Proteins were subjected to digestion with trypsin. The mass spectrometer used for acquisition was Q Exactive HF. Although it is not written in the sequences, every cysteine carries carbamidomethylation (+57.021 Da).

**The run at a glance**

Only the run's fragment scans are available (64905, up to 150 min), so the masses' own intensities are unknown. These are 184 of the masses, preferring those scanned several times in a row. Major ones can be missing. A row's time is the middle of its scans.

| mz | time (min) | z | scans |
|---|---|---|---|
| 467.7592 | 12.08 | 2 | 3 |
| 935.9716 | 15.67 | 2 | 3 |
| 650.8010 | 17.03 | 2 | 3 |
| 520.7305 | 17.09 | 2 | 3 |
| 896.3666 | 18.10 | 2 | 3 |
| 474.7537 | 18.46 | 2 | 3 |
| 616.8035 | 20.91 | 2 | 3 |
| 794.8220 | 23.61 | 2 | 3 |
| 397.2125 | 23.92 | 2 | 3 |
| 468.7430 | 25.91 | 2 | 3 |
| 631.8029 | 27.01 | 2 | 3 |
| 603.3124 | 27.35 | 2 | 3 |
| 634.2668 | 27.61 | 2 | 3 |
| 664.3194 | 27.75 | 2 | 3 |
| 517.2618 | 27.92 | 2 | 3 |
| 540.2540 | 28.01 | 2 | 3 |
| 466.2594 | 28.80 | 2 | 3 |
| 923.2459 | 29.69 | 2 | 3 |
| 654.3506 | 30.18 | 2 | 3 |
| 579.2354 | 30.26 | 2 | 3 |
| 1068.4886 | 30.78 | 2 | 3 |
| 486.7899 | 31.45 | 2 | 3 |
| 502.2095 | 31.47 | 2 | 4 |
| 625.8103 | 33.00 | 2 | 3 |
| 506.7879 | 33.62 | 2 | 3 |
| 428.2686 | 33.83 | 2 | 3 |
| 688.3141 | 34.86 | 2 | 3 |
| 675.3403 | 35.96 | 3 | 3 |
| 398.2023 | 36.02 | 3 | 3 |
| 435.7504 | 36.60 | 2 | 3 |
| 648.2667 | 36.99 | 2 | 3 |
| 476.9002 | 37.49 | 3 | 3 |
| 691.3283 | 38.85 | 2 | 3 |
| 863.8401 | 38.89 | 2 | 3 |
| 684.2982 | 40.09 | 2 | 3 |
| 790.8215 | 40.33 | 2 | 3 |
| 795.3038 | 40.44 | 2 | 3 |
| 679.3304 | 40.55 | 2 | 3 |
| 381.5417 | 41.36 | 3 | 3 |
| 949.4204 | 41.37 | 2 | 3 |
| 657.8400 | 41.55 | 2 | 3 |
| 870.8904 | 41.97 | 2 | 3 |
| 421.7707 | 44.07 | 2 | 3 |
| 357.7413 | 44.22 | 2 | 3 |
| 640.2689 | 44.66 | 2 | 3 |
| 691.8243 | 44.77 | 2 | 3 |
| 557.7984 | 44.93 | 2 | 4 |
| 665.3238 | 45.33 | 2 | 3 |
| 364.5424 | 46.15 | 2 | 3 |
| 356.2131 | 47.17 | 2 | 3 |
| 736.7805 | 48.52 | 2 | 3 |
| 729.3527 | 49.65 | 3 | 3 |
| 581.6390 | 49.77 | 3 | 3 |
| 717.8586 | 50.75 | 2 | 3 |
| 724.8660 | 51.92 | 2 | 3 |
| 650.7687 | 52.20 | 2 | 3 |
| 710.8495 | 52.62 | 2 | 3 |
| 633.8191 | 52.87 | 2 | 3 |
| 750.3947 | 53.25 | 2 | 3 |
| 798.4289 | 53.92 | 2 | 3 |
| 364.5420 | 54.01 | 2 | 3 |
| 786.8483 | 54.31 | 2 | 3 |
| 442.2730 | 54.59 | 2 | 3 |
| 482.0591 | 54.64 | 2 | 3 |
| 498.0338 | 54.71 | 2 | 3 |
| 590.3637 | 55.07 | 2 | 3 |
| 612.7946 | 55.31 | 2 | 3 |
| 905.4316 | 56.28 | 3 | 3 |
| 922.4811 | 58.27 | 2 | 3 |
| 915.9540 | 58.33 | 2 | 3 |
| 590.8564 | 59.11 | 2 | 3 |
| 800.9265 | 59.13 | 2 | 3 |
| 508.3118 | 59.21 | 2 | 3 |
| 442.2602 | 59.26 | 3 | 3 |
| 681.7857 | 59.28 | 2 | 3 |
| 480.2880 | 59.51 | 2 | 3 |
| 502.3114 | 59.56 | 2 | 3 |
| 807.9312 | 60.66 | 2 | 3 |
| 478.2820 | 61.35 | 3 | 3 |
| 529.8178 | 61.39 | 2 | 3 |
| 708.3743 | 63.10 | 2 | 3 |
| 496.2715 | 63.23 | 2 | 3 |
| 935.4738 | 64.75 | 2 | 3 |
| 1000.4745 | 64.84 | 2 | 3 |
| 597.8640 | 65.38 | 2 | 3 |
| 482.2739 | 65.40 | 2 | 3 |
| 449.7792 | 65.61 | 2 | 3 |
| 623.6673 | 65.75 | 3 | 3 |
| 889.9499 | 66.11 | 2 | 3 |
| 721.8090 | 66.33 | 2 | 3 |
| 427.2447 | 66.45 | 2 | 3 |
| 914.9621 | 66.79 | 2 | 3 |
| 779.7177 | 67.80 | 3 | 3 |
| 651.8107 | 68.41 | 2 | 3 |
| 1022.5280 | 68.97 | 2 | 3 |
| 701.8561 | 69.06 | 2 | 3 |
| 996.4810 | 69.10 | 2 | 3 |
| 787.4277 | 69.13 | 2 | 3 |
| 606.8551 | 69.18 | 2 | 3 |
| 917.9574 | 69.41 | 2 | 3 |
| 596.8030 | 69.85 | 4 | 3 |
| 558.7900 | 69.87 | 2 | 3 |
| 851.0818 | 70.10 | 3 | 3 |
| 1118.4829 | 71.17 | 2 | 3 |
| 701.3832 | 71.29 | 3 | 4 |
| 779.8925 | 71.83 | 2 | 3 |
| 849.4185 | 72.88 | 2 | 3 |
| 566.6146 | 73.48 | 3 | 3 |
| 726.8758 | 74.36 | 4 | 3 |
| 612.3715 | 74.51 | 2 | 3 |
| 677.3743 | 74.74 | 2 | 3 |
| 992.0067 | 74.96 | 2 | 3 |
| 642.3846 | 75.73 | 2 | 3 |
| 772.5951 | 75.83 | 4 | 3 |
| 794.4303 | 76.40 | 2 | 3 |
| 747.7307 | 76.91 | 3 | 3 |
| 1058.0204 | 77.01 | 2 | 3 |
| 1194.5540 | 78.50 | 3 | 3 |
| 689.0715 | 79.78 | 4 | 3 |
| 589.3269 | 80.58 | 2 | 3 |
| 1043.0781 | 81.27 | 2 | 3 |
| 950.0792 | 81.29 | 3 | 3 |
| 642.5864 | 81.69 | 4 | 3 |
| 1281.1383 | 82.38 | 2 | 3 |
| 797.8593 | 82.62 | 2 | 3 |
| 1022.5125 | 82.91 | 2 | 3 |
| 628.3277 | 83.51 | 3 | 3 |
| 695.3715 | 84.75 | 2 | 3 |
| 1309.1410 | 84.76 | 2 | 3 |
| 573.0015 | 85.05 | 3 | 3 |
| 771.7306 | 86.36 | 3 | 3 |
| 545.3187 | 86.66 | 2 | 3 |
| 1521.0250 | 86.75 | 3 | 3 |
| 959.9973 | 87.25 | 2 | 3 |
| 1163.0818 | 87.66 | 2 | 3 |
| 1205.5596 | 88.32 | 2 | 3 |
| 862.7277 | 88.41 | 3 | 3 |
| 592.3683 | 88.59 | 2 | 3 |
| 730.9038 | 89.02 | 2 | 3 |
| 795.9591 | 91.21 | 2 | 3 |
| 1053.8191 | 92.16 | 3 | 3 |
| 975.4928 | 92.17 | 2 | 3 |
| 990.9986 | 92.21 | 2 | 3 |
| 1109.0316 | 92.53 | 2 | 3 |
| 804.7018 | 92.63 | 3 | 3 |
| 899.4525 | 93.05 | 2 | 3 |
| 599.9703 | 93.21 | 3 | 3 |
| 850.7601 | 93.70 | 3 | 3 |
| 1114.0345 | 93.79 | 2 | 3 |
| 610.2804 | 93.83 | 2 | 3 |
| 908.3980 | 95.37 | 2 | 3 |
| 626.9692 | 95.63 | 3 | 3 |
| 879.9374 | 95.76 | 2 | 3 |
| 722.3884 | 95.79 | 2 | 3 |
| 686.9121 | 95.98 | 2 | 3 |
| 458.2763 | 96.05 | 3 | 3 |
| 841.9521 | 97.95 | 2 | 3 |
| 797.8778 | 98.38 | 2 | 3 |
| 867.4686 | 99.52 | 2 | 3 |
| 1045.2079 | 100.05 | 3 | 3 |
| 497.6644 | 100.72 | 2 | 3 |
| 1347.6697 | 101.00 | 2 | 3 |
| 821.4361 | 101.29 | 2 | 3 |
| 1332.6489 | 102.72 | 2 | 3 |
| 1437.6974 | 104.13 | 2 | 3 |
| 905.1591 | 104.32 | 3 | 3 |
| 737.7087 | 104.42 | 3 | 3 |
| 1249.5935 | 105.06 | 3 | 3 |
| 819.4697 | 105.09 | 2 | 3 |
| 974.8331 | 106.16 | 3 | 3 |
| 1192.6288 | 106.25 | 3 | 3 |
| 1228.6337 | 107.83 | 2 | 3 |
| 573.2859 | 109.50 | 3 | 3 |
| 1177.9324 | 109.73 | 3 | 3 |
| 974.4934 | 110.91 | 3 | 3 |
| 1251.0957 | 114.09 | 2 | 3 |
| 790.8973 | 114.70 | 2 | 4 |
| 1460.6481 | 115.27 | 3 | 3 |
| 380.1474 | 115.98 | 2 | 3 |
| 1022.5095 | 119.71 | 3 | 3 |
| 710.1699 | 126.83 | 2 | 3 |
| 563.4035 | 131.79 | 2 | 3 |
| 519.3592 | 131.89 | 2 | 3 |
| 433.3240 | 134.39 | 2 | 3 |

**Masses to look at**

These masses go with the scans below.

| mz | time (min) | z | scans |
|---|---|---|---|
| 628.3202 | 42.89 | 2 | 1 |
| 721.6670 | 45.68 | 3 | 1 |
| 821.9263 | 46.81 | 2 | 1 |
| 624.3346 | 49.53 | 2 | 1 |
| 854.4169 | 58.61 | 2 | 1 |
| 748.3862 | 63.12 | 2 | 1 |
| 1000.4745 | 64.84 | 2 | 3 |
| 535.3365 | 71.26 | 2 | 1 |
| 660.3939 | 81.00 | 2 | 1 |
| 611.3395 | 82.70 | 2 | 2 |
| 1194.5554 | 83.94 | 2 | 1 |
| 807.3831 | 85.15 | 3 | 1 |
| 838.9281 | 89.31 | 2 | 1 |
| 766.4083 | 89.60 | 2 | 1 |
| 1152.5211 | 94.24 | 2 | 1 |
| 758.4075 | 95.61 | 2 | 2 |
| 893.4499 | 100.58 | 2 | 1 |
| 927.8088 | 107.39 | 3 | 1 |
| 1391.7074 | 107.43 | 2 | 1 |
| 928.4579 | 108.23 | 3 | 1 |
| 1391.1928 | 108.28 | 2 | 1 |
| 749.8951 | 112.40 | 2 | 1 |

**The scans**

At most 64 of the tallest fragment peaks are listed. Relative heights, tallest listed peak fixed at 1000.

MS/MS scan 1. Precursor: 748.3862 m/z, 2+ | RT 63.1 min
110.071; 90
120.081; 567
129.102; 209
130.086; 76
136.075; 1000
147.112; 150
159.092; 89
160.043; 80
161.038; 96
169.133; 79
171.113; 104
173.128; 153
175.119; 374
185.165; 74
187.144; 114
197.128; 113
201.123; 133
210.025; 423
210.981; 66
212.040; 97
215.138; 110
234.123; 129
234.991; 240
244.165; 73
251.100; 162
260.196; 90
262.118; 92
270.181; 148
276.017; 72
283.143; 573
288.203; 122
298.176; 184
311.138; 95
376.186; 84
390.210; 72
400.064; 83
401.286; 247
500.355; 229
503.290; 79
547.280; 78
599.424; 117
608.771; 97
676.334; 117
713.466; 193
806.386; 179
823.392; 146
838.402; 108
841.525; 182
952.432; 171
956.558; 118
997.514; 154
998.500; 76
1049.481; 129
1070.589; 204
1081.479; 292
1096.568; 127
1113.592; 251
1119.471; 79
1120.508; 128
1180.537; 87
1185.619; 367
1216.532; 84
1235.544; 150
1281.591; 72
Sequence: YFDNDQNVVLIR
Posterior probability: 90%
Runners-up: none
Matched peaks:
m/z 136.075: immonium Y
m/z 283.143: a2
m/z 120.081: immonium F
m/z 175.119: y1
m/z 1185.619: y10
m/z 401.286: y3
m/z 500.355: y4
m/z 1070.589: y9
m/z 713.466: y6
m/z 841.525: y7
m/z 288.203: y2
m/z 956.558: y8
m/z 599.424: y5
m/z 311.138: b2
Another precursor seems to contribute: LTTVEEFEEATAR/2 at m/z 748.37, with b2 215.138, y5 547.280, y7 823.392, y8 952.432, y9 1081.479, y11 1281.591

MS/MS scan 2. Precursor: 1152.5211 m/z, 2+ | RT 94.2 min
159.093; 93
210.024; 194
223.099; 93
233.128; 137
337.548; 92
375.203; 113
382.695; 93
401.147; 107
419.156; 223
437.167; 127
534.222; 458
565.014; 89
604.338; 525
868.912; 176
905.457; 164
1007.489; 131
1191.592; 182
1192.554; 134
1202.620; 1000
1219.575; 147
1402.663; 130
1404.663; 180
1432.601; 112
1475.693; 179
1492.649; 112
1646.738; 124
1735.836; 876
Sequence: DSFSMPYASDPVTWDGLATSR picked at isotope +1
Posterior probability: 90%
Runners-up: none
Matched peaks:
m/z 1202.620: y11
m/z 1735.836: y16
m/z 604.338: y6
m/z 534.222: internal-PYASD
m/z 419.156: b4-H2O
m/z 1404.663: y13
m/z 1475.693: y14
m/z 905.457: y8
m/z 437.167: b4
m/z 159.093: immonium W

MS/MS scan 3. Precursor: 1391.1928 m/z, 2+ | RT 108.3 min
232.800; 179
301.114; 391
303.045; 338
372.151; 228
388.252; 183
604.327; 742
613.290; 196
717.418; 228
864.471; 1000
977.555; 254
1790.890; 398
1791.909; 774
Sequence: DNAAATTAFQNGDIDVAQIFITDLQK picked at isotope +1
Posterior probability: 45%
Runners-up: DNAAATTAFQN(deam)GDIDVAQIFITDLQK (prob. 40%)
Matched peaks under the best match:
m/z 864.471: y7
m/z 604.327: y5
m/z 301.114: b3
m/z 977.555: y8
m/z 372.151: b4
m/z 717.418: y6
m/z 388.252: y3

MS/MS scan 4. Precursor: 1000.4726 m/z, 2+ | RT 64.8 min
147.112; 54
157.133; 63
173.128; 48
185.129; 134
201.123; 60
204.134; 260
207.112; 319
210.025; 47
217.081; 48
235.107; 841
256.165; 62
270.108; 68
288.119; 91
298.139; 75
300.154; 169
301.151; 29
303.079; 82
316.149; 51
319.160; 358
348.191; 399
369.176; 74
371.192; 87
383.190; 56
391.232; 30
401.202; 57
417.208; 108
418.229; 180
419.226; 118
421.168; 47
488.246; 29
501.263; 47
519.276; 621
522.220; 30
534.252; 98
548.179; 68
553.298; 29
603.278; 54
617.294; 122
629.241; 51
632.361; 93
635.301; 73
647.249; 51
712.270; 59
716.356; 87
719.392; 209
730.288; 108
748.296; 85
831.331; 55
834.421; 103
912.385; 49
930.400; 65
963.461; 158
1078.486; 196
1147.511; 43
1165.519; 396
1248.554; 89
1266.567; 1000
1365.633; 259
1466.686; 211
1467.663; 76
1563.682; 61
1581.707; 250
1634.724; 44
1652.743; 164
Sequence: YALADTVTSDEDSITVDGK
Posterior probability: 99%
Runners-up: none
Matched peaks:
m/z 1266.567: y12
m/z 235.107: b2
m/z 519.276: y5
m/z 348.191: b3
m/z 1165.519: y11
m/z 319.160: y3
m/z 207.112: a2
m/z 204.134: y2
m/z 1365.633: y13
m/z 1581.707: y15
m/z 1466.686: y14
m/z 719.392: y7
m/z 1078.486: y10
m/z 418.229: y4
m/z 300.154: internal-LAD
m/z 1652.743: y16
m/z 963.461: y9
m/z 185.129: internal-AL
m/z 617.294: b6-H2O
m/z 419.226: b4
m/z 834.421: y8
m/z 534.252: b5
m/z 632.361: y6
m/z 288.119: internal-ADT
m/z 1248.554: y12-H2O
m/z 716.356: b7-H2O
m/z 371.192: internal-ALAD
m/z 298.139: internal-DTV-H2O
m/z 635.301: b6
m/z 270.108: internal-ADT-H2O
m/z 157.133: internal-AL-CO
m/z 256.165: internal-ALA
m/z 201.123: internal-TV
m/z 401.202: y4-NH3
m/z 147.112: y1
m/z 316.149: internal-DTV
m/z 173.128: internal-TV-CO
m/z 217.081: internal-DT
m/z 501.263: y5-H2O
m/z 1634.724: y16-H2O
m/z 1147.511: y11-H2O
m/z 391.232: a4
m/z 301.151: y3-H2O

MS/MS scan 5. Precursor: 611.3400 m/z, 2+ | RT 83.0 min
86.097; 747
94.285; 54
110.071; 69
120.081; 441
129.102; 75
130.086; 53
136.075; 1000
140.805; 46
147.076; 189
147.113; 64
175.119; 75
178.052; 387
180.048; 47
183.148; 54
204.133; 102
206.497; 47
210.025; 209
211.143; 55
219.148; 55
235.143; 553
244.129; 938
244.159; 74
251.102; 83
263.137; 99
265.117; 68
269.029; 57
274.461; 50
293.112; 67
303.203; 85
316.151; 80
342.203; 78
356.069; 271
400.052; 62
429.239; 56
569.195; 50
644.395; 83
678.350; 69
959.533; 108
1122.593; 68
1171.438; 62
Sequence: VYDSILDLVGK
Posterior probability: 99%
Runners-up: none
Matched peaks:
m/z 136.075: immonium Y
m/z 86.097: immonium L/I
m/z 235.143: a2
m/z 959.533: y9
m/z 204.133: y2
m/z 263.137: b2
m/z 303.203: y3
m/z 644.395: y6
m/z 316.151: internal-DSI
m/z 342.203: internal-ILD
m/z 129.102: y1-H2O
m/z 1122.593: y10
m/z 147.113: y1
m/z 130.086: y1-NH3

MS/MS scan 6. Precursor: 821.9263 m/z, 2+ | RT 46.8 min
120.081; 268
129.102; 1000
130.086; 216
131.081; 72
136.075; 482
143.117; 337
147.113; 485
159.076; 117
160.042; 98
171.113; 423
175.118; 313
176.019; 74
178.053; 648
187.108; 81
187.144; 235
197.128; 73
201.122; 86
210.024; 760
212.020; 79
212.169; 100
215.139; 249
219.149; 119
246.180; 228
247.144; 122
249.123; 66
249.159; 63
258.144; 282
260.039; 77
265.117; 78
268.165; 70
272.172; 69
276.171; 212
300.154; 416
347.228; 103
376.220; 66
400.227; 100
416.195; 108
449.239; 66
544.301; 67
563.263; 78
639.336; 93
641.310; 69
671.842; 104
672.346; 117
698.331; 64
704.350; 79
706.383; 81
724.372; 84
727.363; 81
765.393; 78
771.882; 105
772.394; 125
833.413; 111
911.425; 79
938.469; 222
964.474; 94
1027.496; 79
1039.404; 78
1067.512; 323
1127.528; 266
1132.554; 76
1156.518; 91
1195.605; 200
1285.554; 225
Sequence: VAEFKEEGIEYTVK picked at isotope +1
Posterior probability: 99%
Runners-up: none
Matched peaks:
m/z 129.102: y1-H2O
m/z 147.113: y1
m/z 136.075: immonium Y
m/z 171.113: b2
m/z 300.154: b3
m/z 143.117: a2
m/z 1067.512: y9
m/z 120.081: immonium F
m/z 246.180: y2
m/z 938.469: y8
m/z 130.086: y1-NH3
m/z 1195.605: y10
m/z 672.346: y11(2+) 13C
m/z 833.413: b7
m/z 771.882: y13(2+)
m/z 671.842: y11(2+)
m/z 347.228: y3
m/z 639.336: y5
m/z 727.363: y12-H2O(2+)
m/z 704.350: b6
m/z 1132.554: b10

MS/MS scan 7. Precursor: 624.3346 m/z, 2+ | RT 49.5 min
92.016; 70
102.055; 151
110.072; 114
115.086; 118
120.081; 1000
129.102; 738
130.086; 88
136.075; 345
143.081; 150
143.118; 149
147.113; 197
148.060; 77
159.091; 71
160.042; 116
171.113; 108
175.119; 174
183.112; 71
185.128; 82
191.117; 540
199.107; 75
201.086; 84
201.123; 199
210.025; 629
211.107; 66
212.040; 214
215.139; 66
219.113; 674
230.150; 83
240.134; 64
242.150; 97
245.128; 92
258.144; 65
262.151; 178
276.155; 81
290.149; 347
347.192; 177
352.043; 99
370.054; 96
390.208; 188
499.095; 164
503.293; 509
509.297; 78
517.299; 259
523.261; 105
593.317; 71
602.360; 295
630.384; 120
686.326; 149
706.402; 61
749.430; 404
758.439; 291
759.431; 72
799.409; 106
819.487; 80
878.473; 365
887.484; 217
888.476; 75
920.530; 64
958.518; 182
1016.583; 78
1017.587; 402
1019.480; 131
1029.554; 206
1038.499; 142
Sequence: FAAAEGAIGIAEK
Posterior probability: 99%
Runners-up: none
Matched peaks:
m/z 120.081: immonium F
m/z 129.102: y1-H2O
m/z 219.113: b2
m/z 191.117: a2
m/z 290.149: b3
m/z 758.439: y8
m/z 517.299: y5
m/z 887.484: y9
m/z 1029.554: y11
m/z 147.113: y1
m/z 958.518: y10
m/z 262.151: a3
m/z 347.192: y3
m/z 102.055: immonium E
m/z 630.384: y6
m/z 242.150: internal-GAI
m/z 130.086: y1-NH3
m/z 276.155: y2
m/z 258.144: y2-H2O

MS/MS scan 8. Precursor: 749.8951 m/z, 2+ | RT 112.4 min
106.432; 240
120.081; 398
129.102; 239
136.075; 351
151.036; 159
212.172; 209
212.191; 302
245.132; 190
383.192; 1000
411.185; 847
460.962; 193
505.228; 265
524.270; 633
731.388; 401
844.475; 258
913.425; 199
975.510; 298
Sequence: (pyro)-QADIIMILINDEK
Posterior probability: 90%
Runners-up: none
Matched peaks:
m/z 383.192: a4
m/z 411.185: b4
m/z 524.270: b5
m/z 731.388: y6
m/z 975.510: y8
m/z 505.228: y4
m/z 844.475: y7
m/z 129.102: y1-H2O
m/z 245.132: internal-IM

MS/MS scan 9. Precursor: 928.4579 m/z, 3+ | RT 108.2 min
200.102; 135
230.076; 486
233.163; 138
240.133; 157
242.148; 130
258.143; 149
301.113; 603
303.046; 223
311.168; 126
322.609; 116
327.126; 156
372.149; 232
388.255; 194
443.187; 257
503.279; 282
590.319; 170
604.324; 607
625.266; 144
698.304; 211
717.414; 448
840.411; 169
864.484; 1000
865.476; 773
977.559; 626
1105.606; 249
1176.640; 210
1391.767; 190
Sequence: DNAAATTAFQN(deam)GDIDVAQIFITDLQK picked at isotope +2
Posterior probability: 80%
Runners-up: none
Matched peaks:
m/z 864.484: y7
m/z 977.559: y8
m/z 604.324: y5
m/z 301.113: b3
m/z 230.076: b2
m/z 717.414: y6
m/z 503.279: y4
m/z 443.187: b5
m/z 1105.606: y9
m/z 372.149: b4
m/z 698.304: b8-H2O
m/z 1176.640: y10
m/z 388.255: y3
m/z 258.143: y2-NH3
m/z 200.102: internal-AQ
m/z 242.148: internal-QI

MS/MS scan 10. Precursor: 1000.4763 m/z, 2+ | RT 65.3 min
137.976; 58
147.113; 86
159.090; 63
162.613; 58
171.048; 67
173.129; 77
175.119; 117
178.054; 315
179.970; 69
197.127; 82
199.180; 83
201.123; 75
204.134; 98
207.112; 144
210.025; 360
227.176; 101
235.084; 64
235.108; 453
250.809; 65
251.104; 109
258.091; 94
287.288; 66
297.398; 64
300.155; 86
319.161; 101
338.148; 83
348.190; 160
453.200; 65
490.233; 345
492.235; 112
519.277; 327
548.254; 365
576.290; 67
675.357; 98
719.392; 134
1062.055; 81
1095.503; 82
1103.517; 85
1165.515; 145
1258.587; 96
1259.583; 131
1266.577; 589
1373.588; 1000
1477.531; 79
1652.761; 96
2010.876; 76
Same precursor as scan 4. Recurring here: scan 4's y1, y2, y3, y5, y7, y11, y12 and y16.
Sequence: YALADTVTSDEDSITVDGK
Posterior probability: 99%
Runners-up: none
Matched peaks:
m/z 1266.577: y12
m/z 235.108: b2
m/z 519.277: y5
m/z 348.190: b3
m/z 1165.515: y11
m/z 207.112: a2
m/z 719.392: y7
m/z 319.161: y3
m/z 204.134: y2
m/z 1652.761: y16
m/z 147.113: y1
m/z 300.155: internal-LAD

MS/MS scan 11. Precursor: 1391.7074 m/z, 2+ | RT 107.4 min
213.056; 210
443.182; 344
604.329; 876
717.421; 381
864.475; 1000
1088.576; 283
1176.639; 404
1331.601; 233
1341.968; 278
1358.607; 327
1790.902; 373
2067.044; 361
Sequence: DNAAATTAFQN(deam)GDIDVAQIFITDLQK picked at isotope +1
Posterior probability: 50%
Runners-up: DNAAATTAFQNGDIDVAQIFITDLQK picked at isotope +2 (prob. 10%)
Matched peaks under the best match:
m/z 864.475: y7
m/z 604.329: y5
m/z 1176.639: y10
m/z 717.421: y6
m/z 1790.902: y16
m/z 443.182: b5
m/z 1088.576: y9-NH3

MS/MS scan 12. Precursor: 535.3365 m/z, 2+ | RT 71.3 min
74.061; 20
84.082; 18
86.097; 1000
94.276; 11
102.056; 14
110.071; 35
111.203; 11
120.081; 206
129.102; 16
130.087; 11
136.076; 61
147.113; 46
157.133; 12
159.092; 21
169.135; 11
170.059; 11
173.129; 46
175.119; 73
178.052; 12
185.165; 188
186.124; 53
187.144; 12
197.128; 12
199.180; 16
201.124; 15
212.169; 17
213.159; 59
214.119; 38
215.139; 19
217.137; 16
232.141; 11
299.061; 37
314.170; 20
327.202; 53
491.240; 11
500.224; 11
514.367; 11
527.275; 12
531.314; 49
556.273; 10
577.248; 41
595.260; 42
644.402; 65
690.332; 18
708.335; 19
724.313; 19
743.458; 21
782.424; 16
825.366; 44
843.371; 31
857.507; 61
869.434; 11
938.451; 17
Sequence: LVNVIAELAK
Posterior probability: 98%
Runners-up: none
Matched peaks:
m/z 86.097: immonium L/I
m/z 185.165: a2
m/z 644.402: y6
m/z 857.507: y8
m/z 213.159: b2
m/z 327.202: b3
m/z 186.124: internal-VN-CO
m/z 531.314: y5
m/z 147.113: y1
m/z 214.119: internal-VN
m/z 743.458: y7
m/z 314.170: internal-IAE
m/z 84.082: immonium K-NH3
m/z 129.102: y1-H2O
m/z 201.124: y2-NH3
m/z 102.056: immonium E
m/z 130.087: y1-NH3

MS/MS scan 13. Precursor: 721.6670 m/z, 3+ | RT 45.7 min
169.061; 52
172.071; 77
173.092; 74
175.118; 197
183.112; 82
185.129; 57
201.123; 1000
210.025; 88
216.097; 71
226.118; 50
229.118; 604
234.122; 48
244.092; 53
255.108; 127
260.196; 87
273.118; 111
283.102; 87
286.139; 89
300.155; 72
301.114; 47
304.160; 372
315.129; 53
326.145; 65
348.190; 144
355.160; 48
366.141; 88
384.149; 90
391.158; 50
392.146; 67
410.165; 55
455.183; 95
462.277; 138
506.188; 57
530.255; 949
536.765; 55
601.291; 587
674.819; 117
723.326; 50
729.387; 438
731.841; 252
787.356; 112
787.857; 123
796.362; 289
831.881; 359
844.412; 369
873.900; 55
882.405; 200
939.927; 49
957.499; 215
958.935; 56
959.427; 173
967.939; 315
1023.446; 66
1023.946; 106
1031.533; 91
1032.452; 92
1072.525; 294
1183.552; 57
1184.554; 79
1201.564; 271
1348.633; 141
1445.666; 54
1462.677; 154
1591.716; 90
Sequence: VEGNTAENFEDIDKAPEER
Posterior probability: 99%
Runners-up: none
Matched peaks:
m/z 201.123: a2
m/z 530.255: y4
m/z 229.118: b2
m/z 601.291: y5
m/z 729.387: y6
m/z 304.160: y2
m/z 844.412: y7
m/z 831.881: y14(2+)
m/z 967.939: y17(2+)
m/z 1072.525: y9
m/z 796.362: y13(2+)
m/z 1201.564: y10
m/z 731.841: y12(2+)
m/z 957.499: y8
m/z 882.405: y15(2+)
m/z 175.118: y1
m/z 959.427: y17-NH3(2+)
m/z 1462.677: y12
m/z 1348.633: y11
m/z 255.108: internal-GNT-H2O
m/z 787.857: y13-NH3(2+)
m/z 674.819: y11(2+)
m/z 787.356: y13-H2O(2+)
m/z 273.118: internal-GNT
m/z 1023.946: y18-NH3(2+)
m/z 1032.452: y18(2+)
m/z 1591.716: y13
m/z 286.139: b3
m/z 283.102: internal-EGN-H2O
m/z 1184.554: y10-H2O 13C
m/z 172.071: internal-GN
m/z 173.092: internal-TA
m/z 216.097: internal-NT
m/z 392.146: internal-FED
m/z 1023.446: y18-H2O(2+)
m/z 506.188: internal-NFED
m/z 1183.552: y10-H2O
m/z 958.935: y17-H2O(2+)
m/z 536.765: y9(2+)
m/z 873.900: y15-NH3(2+)
m/z 315.129: internal-AEN
m/z 244.092: internal-EN
m/z 723.326: y12-NH3(2+)
m/z 391.158: internal-ENF
m/z 301.114: internal-EGN

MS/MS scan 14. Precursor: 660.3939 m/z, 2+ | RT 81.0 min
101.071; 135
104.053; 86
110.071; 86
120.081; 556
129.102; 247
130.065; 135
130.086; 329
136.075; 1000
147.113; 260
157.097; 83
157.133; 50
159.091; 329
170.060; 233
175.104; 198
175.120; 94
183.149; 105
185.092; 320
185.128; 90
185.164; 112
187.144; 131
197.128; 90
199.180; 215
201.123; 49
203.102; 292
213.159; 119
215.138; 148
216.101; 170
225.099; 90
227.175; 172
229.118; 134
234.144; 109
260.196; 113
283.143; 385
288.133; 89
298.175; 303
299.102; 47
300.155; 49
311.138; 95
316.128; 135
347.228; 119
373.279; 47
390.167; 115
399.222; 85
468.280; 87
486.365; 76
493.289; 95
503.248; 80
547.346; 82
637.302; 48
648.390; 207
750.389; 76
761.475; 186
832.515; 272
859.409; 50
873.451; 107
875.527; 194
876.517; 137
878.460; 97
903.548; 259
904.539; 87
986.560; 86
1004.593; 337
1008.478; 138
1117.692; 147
Sequence: TTLTAAITKVLST
Posterior probability: 98%
Runners-up: none
Matched peaks:
m/z 1004.593: y10
m/z 185.092: b2-H2O
m/z 298.175: b3-H2O
m/z 203.102: b2
m/z 832.515: y8
m/z 903.548: y9
m/z 648.390: y6
m/z 175.104: a2
m/z 761.475: y7
m/z 1117.692: y11
m/z 399.222: b4-H2O
m/z 547.346: y5

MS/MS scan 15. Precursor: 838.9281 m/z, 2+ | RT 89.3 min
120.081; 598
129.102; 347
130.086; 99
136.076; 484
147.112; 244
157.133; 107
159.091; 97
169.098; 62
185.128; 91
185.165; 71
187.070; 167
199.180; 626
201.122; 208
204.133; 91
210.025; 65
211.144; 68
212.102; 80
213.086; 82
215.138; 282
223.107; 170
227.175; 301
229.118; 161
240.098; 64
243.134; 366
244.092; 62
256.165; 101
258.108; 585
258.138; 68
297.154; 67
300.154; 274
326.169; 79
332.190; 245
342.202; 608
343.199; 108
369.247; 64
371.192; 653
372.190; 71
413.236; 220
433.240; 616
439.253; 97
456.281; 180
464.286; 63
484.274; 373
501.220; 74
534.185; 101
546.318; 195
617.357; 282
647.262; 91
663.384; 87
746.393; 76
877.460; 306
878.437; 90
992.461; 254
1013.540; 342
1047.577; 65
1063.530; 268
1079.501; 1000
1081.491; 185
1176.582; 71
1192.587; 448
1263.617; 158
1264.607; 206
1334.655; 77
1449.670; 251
Sequence: LLDAAISDMEAITGQK picked at isotope +1
Posterior probability: 99%
Runners-up: none
Matched peaks:
m/z 1079.501: y10
m/z 371.192: internal-LDAA
m/z 199.180: a2
m/z 433.240: y4
m/z 342.202: b3
m/z 258.108: internal-DAA
m/z 1192.587: y11
m/z 484.274: b5
m/z 129.102: y1-H2O
m/z 877.460: y8
m/z 227.175: b2
m/z 617.357: y6
m/z 215.138: internal-IT
m/z 300.154: internal-LDA
m/z 992.461: y9
m/z 1449.670: y14
m/z 332.190: y3
m/z 147.112: y1
m/z 413.236: b4
m/z 201.122: internal-IS
m/z 546.318: y5
m/z 456.281: a5
m/z 187.070: internal-DA
m/z 229.118: internal-LD
m/z 1263.617: y12
m/z 343.199: internal-AAIS
m/z 157.133: internal-AI-CO
m/z 256.165: internal-AAI
m/z 130.086: y1-NH3
m/z 185.128: internal-AI
m/z 1334.655: y13
m/z 746.393: y7

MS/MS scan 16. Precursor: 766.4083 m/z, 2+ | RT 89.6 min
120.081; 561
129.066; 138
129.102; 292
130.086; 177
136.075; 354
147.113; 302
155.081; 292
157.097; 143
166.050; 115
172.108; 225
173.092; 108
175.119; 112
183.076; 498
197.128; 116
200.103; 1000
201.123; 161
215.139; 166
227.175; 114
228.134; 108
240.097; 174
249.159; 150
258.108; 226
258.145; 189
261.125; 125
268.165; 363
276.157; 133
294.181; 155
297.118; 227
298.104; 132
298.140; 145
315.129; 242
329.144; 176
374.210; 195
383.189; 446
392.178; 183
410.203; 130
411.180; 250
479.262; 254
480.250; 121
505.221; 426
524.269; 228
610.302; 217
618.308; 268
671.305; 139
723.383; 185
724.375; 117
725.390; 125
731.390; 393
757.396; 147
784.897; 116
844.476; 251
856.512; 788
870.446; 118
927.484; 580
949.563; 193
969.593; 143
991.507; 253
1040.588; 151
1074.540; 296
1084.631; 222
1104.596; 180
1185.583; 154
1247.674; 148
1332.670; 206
Compared with scan 8, the neutral mass is about 33.03 Da heavier. The peaks in common include that scan's y4, y6 and y7.
Sequence: QADIIM(ox)ILINDEK
Posterior probability: 99%
Runners-up: none
Matched peaks:
m/z 200.103: b2
m/z 183.076: b2-NH3
m/z 505.221: y4
m/z 731.390: y6
m/z 147.113: y1
m/z 129.102: y1-H2O
m/z 618.308: y5
m/z 991.507: y8
m/z 844.476: y7
m/z 315.129: b3
m/z 524.269: b5-NH3
m/z 297.118: b3-H2O
m/z 172.108: a2
m/z 374.210: internal-IIM(ox)
m/z 258.145: y2-H2O
m/z 1104.596: y9
m/z 130.086: y1-NH3
m/z 757.396: p-H2O(2+)
m/z 671.305: b6-NH3
m/z 276.157: y2
m/z 298.104: b3-NH3
m/z 410.203: b4-H2O
Another precursor seems to contribute: AQEQFGFLMNAFK/2 at m/z 765.87, with y2 294.181, b3 329.144, y4 479.262, y5 610.302, y6 723.383, y9 1074.540

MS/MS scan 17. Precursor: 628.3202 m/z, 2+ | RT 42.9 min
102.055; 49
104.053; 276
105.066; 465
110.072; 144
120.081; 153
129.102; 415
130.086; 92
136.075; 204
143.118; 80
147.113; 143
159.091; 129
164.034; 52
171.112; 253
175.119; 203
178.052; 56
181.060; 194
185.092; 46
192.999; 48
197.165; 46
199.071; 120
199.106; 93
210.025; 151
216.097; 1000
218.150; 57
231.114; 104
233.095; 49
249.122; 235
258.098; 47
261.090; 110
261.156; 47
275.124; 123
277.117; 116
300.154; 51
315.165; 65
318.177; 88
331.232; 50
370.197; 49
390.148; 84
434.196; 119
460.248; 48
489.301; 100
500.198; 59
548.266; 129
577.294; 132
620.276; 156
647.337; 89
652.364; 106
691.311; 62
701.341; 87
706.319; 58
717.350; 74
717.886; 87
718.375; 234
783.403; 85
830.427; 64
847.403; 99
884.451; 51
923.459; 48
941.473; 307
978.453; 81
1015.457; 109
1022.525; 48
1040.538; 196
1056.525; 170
Sequence: SQVGTMYGTLAK
Posterior probability: 99%
Runners-up: none
Matched peaks:
m/z 216.097: b2
m/z 129.102: y1-H2O
m/z 941.473: y9
m/z 104.053: immonium M
m/z 136.075: immonium Y
m/z 1040.538: y10
m/z 147.113: y1
m/z 199.071: b2-NH3
m/z 652.364: y6
m/z 489.301: y5
m/z 130.086: y1-NH3
m/z 783.403: y7
m/z 315.165: b3
m/z 218.150: y2
m/z 884.451: y8
m/z 331.232: y3
m/z 1022.525: y10-H2O
m/z 923.459: y9-H2O

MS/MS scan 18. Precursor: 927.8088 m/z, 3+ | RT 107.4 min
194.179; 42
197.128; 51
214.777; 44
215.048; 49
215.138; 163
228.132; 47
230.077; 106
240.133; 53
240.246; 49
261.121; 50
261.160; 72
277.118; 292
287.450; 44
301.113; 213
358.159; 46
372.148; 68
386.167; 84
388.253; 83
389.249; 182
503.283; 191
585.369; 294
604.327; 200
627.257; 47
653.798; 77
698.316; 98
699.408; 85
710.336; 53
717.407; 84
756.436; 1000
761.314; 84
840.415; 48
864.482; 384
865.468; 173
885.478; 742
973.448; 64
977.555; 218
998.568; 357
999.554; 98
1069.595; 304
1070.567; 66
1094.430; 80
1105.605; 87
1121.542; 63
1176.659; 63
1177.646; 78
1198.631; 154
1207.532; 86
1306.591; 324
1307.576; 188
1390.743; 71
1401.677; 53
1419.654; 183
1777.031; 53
Sequence: DNAAATTAFQNGDIDVAQIFITDLQK picked at isotope +1
Posterior probability: 65%
Runners-up: DNAAATTAFQN(deam)GDIDVAQIFITDLQK (prob. 25%)
Matched peaks under the best match:
m/z 864.482: y7
m/z 977.555: y8
m/z 301.113: b3
m/z 604.327: y5
m/z 503.283: y4
m/z 230.077: b2
m/z 698.316: b8-H2O
m/z 1105.605: y9
m/z 699.408: y6-H2O
m/z 717.407: y6
m/z 388.253: y3
m/z 1390.743: y12
m/z 372.148: b4
m/z 973.448: b10-H2O
m/z 1176.659: y10

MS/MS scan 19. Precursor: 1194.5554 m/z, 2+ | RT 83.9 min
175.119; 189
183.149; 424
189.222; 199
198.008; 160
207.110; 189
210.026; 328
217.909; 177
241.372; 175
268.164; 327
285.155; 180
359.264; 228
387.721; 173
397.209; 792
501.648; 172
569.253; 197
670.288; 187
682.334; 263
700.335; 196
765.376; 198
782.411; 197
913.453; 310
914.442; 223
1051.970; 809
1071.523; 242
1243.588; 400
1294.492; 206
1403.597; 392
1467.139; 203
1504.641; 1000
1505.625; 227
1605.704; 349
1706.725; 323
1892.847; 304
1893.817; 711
Sequence: GDIPLGETTTCGDFDYATDLVK
Posterior probability: 90%
Runners-up: none
Matched peaks:
m/z 1504.641: y13
m/z 1051.970: y19(2+)
m/z 1243.588: y11
m/z 1403.597: y12
m/z 1605.704: y14
m/z 268.164: internal-PLG
m/z 1706.725: y15
m/z 1892.847: y17
m/z 682.334: b7
m/z 1071.523: y9
m/z 359.264: y3
m/z 765.376: b8-H2O

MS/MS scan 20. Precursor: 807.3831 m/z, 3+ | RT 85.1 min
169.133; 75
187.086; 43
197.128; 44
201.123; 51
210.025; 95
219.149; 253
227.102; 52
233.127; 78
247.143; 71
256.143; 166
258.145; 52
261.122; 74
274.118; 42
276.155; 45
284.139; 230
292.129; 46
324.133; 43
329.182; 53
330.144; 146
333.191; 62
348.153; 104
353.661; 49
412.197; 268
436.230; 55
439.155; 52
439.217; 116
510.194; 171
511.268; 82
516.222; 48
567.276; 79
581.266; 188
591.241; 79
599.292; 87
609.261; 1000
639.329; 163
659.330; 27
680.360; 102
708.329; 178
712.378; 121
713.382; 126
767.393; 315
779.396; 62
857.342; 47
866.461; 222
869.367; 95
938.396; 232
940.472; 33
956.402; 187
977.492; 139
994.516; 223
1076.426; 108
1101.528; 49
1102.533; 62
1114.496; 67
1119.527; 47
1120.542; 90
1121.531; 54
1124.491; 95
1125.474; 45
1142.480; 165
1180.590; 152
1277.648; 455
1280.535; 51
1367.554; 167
Sequence: no peptide assigned

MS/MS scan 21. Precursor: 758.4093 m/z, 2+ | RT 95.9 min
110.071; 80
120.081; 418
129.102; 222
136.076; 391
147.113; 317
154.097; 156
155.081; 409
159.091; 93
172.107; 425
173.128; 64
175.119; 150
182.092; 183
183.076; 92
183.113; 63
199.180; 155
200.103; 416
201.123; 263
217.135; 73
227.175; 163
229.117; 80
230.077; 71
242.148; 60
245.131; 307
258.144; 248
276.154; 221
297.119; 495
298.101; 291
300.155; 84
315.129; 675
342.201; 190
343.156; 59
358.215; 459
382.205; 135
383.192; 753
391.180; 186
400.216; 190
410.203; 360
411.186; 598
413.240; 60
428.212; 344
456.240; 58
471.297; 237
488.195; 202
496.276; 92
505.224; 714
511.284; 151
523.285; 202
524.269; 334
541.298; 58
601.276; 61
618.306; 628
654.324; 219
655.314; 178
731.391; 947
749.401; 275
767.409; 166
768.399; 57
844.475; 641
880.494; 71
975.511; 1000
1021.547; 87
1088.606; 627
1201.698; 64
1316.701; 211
Against scan 16, this peptide measures about 16.00 Da lighter. The peaks in common include scan 16's b2, b3, y1, y2, y4, y5, y6 and y7. Moved by the same mass: scan 16's y8 to 975.511, y9 to 1088.606.
Sequence: QADIIMILINDEK
Posterior probability: 99%
Runners-up: none
Matched peaks:
m/z 975.511: y8
m/z 731.391: y6
m/z 505.224: y4
m/z 315.129: b3
m/z 844.475: y7
m/z 618.306: y5
m/z 1088.606: y9
m/z 411.186: b4-NH3
m/z 297.119: b3-H2O
m/z 358.215: internal-IIM
m/z 172.107: a2
m/z 200.103: b2
m/z 410.203: b4-H2O
m/z 428.212: b4
m/z 524.269: b5-NH3
m/z 147.113: y1
m/z 245.131: internal-IM
m/z 298.101: b3-NH3
m/z 749.401: p-H2O(2+)
m/z 201.123: internal-DI-CO
m/z 258.144: y2-H2O
m/z 471.297: internal-IIMI
m/z 129.102: y1-H2O
m/z 276.154: y2
m/z 654.324: b6-H2O
m/z 1316.701: y11
m/z 523.285: b5-H2O
m/z 488.195: y4-NH3
m/z 342.201: internal-DII
m/z 400.216: a4
m/z 391.180: y3
m/z 182.092: b2-H2O
m/z 655.314: b6-NH3
m/z 767.409: b7-H2O
m/z 227.175: internal-II
m/z 199.180: internal-II-CO
m/z 183.076: b2-NH3
m/z 300.155: internal-ADI
m/z 229.117: internal-DI
m/z 217.135: internal-IM-CO
m/z 880.494: b8-H2O
m/z 230.077: internal-ND
m/z 1201.698: y10
m/z 601.276: y5-NH3
m/z 413.240: internal-ADII
m/z 541.298: b5
m/z 456.240: internal-LIND
m/z 768.399: b7-NH3

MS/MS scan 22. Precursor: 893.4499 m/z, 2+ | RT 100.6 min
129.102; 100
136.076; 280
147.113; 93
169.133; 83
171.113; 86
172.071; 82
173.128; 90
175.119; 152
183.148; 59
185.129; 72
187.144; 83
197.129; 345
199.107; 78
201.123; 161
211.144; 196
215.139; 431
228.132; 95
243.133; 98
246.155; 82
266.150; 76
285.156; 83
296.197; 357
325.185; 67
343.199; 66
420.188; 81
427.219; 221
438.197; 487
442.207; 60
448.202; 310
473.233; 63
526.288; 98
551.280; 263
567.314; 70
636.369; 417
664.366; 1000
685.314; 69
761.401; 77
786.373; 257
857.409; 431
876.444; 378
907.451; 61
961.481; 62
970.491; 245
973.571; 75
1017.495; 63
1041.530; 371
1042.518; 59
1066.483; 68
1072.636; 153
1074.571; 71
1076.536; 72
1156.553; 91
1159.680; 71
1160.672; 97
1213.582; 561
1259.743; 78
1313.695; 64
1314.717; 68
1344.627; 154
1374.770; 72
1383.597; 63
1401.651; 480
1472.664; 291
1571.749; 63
Sequence: LTVAGMGDALATYFEAR
Posterior probability: 99%
Runners-up: none
Matched peaks:
m/z 1213.582: y11
m/z 1401.651: y13
m/z 215.139: b2
m/z 857.409: y7
m/z 1041.530: y9
m/z 296.197: b3-H2O
m/z 197.129: b2-H2O
m/z 1472.664: y14
m/z 136.076: immonium Y
m/z 786.373: y6
m/z 970.491: y8
m/z 201.123: internal-TV
m/z 1344.627: y12
m/z 175.119: y1
m/z 228.132: internal-VAG
m/z 1156.553: y10
m/z 173.128: internal-TV-CO
m/z 171.113: internal-VA
m/z 187.144: a2
m/z 246.155: y2
m/z 185.129: internal-AL
m/z 1571.749: y15

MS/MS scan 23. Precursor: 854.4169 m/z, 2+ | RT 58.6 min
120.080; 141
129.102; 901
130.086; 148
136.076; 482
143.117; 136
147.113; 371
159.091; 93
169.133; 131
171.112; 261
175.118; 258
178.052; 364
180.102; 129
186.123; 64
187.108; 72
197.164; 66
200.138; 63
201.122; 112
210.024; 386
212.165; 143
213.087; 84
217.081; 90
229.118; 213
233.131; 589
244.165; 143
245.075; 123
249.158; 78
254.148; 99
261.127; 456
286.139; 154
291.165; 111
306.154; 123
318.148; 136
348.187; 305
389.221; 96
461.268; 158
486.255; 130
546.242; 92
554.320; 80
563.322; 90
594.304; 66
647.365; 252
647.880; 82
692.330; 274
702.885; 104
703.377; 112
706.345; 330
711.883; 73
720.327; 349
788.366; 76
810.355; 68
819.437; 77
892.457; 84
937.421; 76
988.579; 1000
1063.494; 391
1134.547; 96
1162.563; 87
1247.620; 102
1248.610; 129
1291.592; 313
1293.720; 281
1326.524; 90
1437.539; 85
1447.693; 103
Sequence: M(ox)LGVEVDEIGYNQPK
Posterior probability: 99%
Runners-up: none
Matched peaks:
m/z 129.102: y1-H2O
m/z 233.131: a2
m/z 136.076: immonium Y
m/z 261.127: b2
m/z 1063.494: y9
m/z 147.113: y1
m/z 706.345: y6
m/z 1291.592: y11
m/z 286.139: internal-GVE
m/z 130.086: y1-NH3
m/z 244.165: y2
m/z 318.148: b3
m/z 486.255: y4
m/z 1447.693: y13
m/z 254.148: b3-CH4SO
m/z 1162.563: y10
m/z 819.437: y7

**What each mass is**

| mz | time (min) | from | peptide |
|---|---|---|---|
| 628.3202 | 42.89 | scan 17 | SQVGTMYGTLAK |
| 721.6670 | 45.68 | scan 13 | VEGNTAENFEDIDKAPEER |
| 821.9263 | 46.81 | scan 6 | VAEFKEEGIEYTVK picked at isotope +1 |
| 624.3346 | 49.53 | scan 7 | FAAAEGAIGIAEK |
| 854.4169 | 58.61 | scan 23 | M(ox)LGVEVDEIGYNQPK |
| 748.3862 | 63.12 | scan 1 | YFDNDQNVVLIR |
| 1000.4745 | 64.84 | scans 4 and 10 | YALADTVTSDEDSITVDGK |
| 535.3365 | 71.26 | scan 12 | LVNVIAELAK |
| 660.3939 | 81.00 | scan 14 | TTLTAAITKVLST |
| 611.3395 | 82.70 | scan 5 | VYDSILDLVGK |
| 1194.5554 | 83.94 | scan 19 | GDIPLGETTTCGDFDYATDLVK |
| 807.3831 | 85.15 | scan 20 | unknown |
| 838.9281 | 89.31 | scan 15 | LLDAAISDMEAITGQK picked at isotope +1 |
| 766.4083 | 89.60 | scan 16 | QADIIM(ox)ILINDEK |
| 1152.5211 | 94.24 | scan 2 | DSFSMPYASDPVTWDGLATSR picked at isotope +1 |
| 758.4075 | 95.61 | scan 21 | QADIIMILINDEK |
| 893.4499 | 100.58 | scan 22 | LTVAGMGDALATYFEAR |
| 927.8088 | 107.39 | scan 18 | DNAAATTAFQNGDIDVAQIFITDLQK picked at isotope +1 (uncertain) |
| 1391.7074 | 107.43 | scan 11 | DNAAATTAFQN(deam)GDIDVAQIFITDLQK picked at isotope +1 (uncertain) |
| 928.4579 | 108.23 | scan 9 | DNAAATTAFQN(deam)GDIDVAQIFITDLQK picked at isotope +2 (uncertain) |
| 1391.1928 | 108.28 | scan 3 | DNAAATTAFQNGDIDVAQIFITDLQK picked at isotope +1 (uncertain) |
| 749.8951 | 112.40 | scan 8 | (pyro)-QADIIMILINDEK |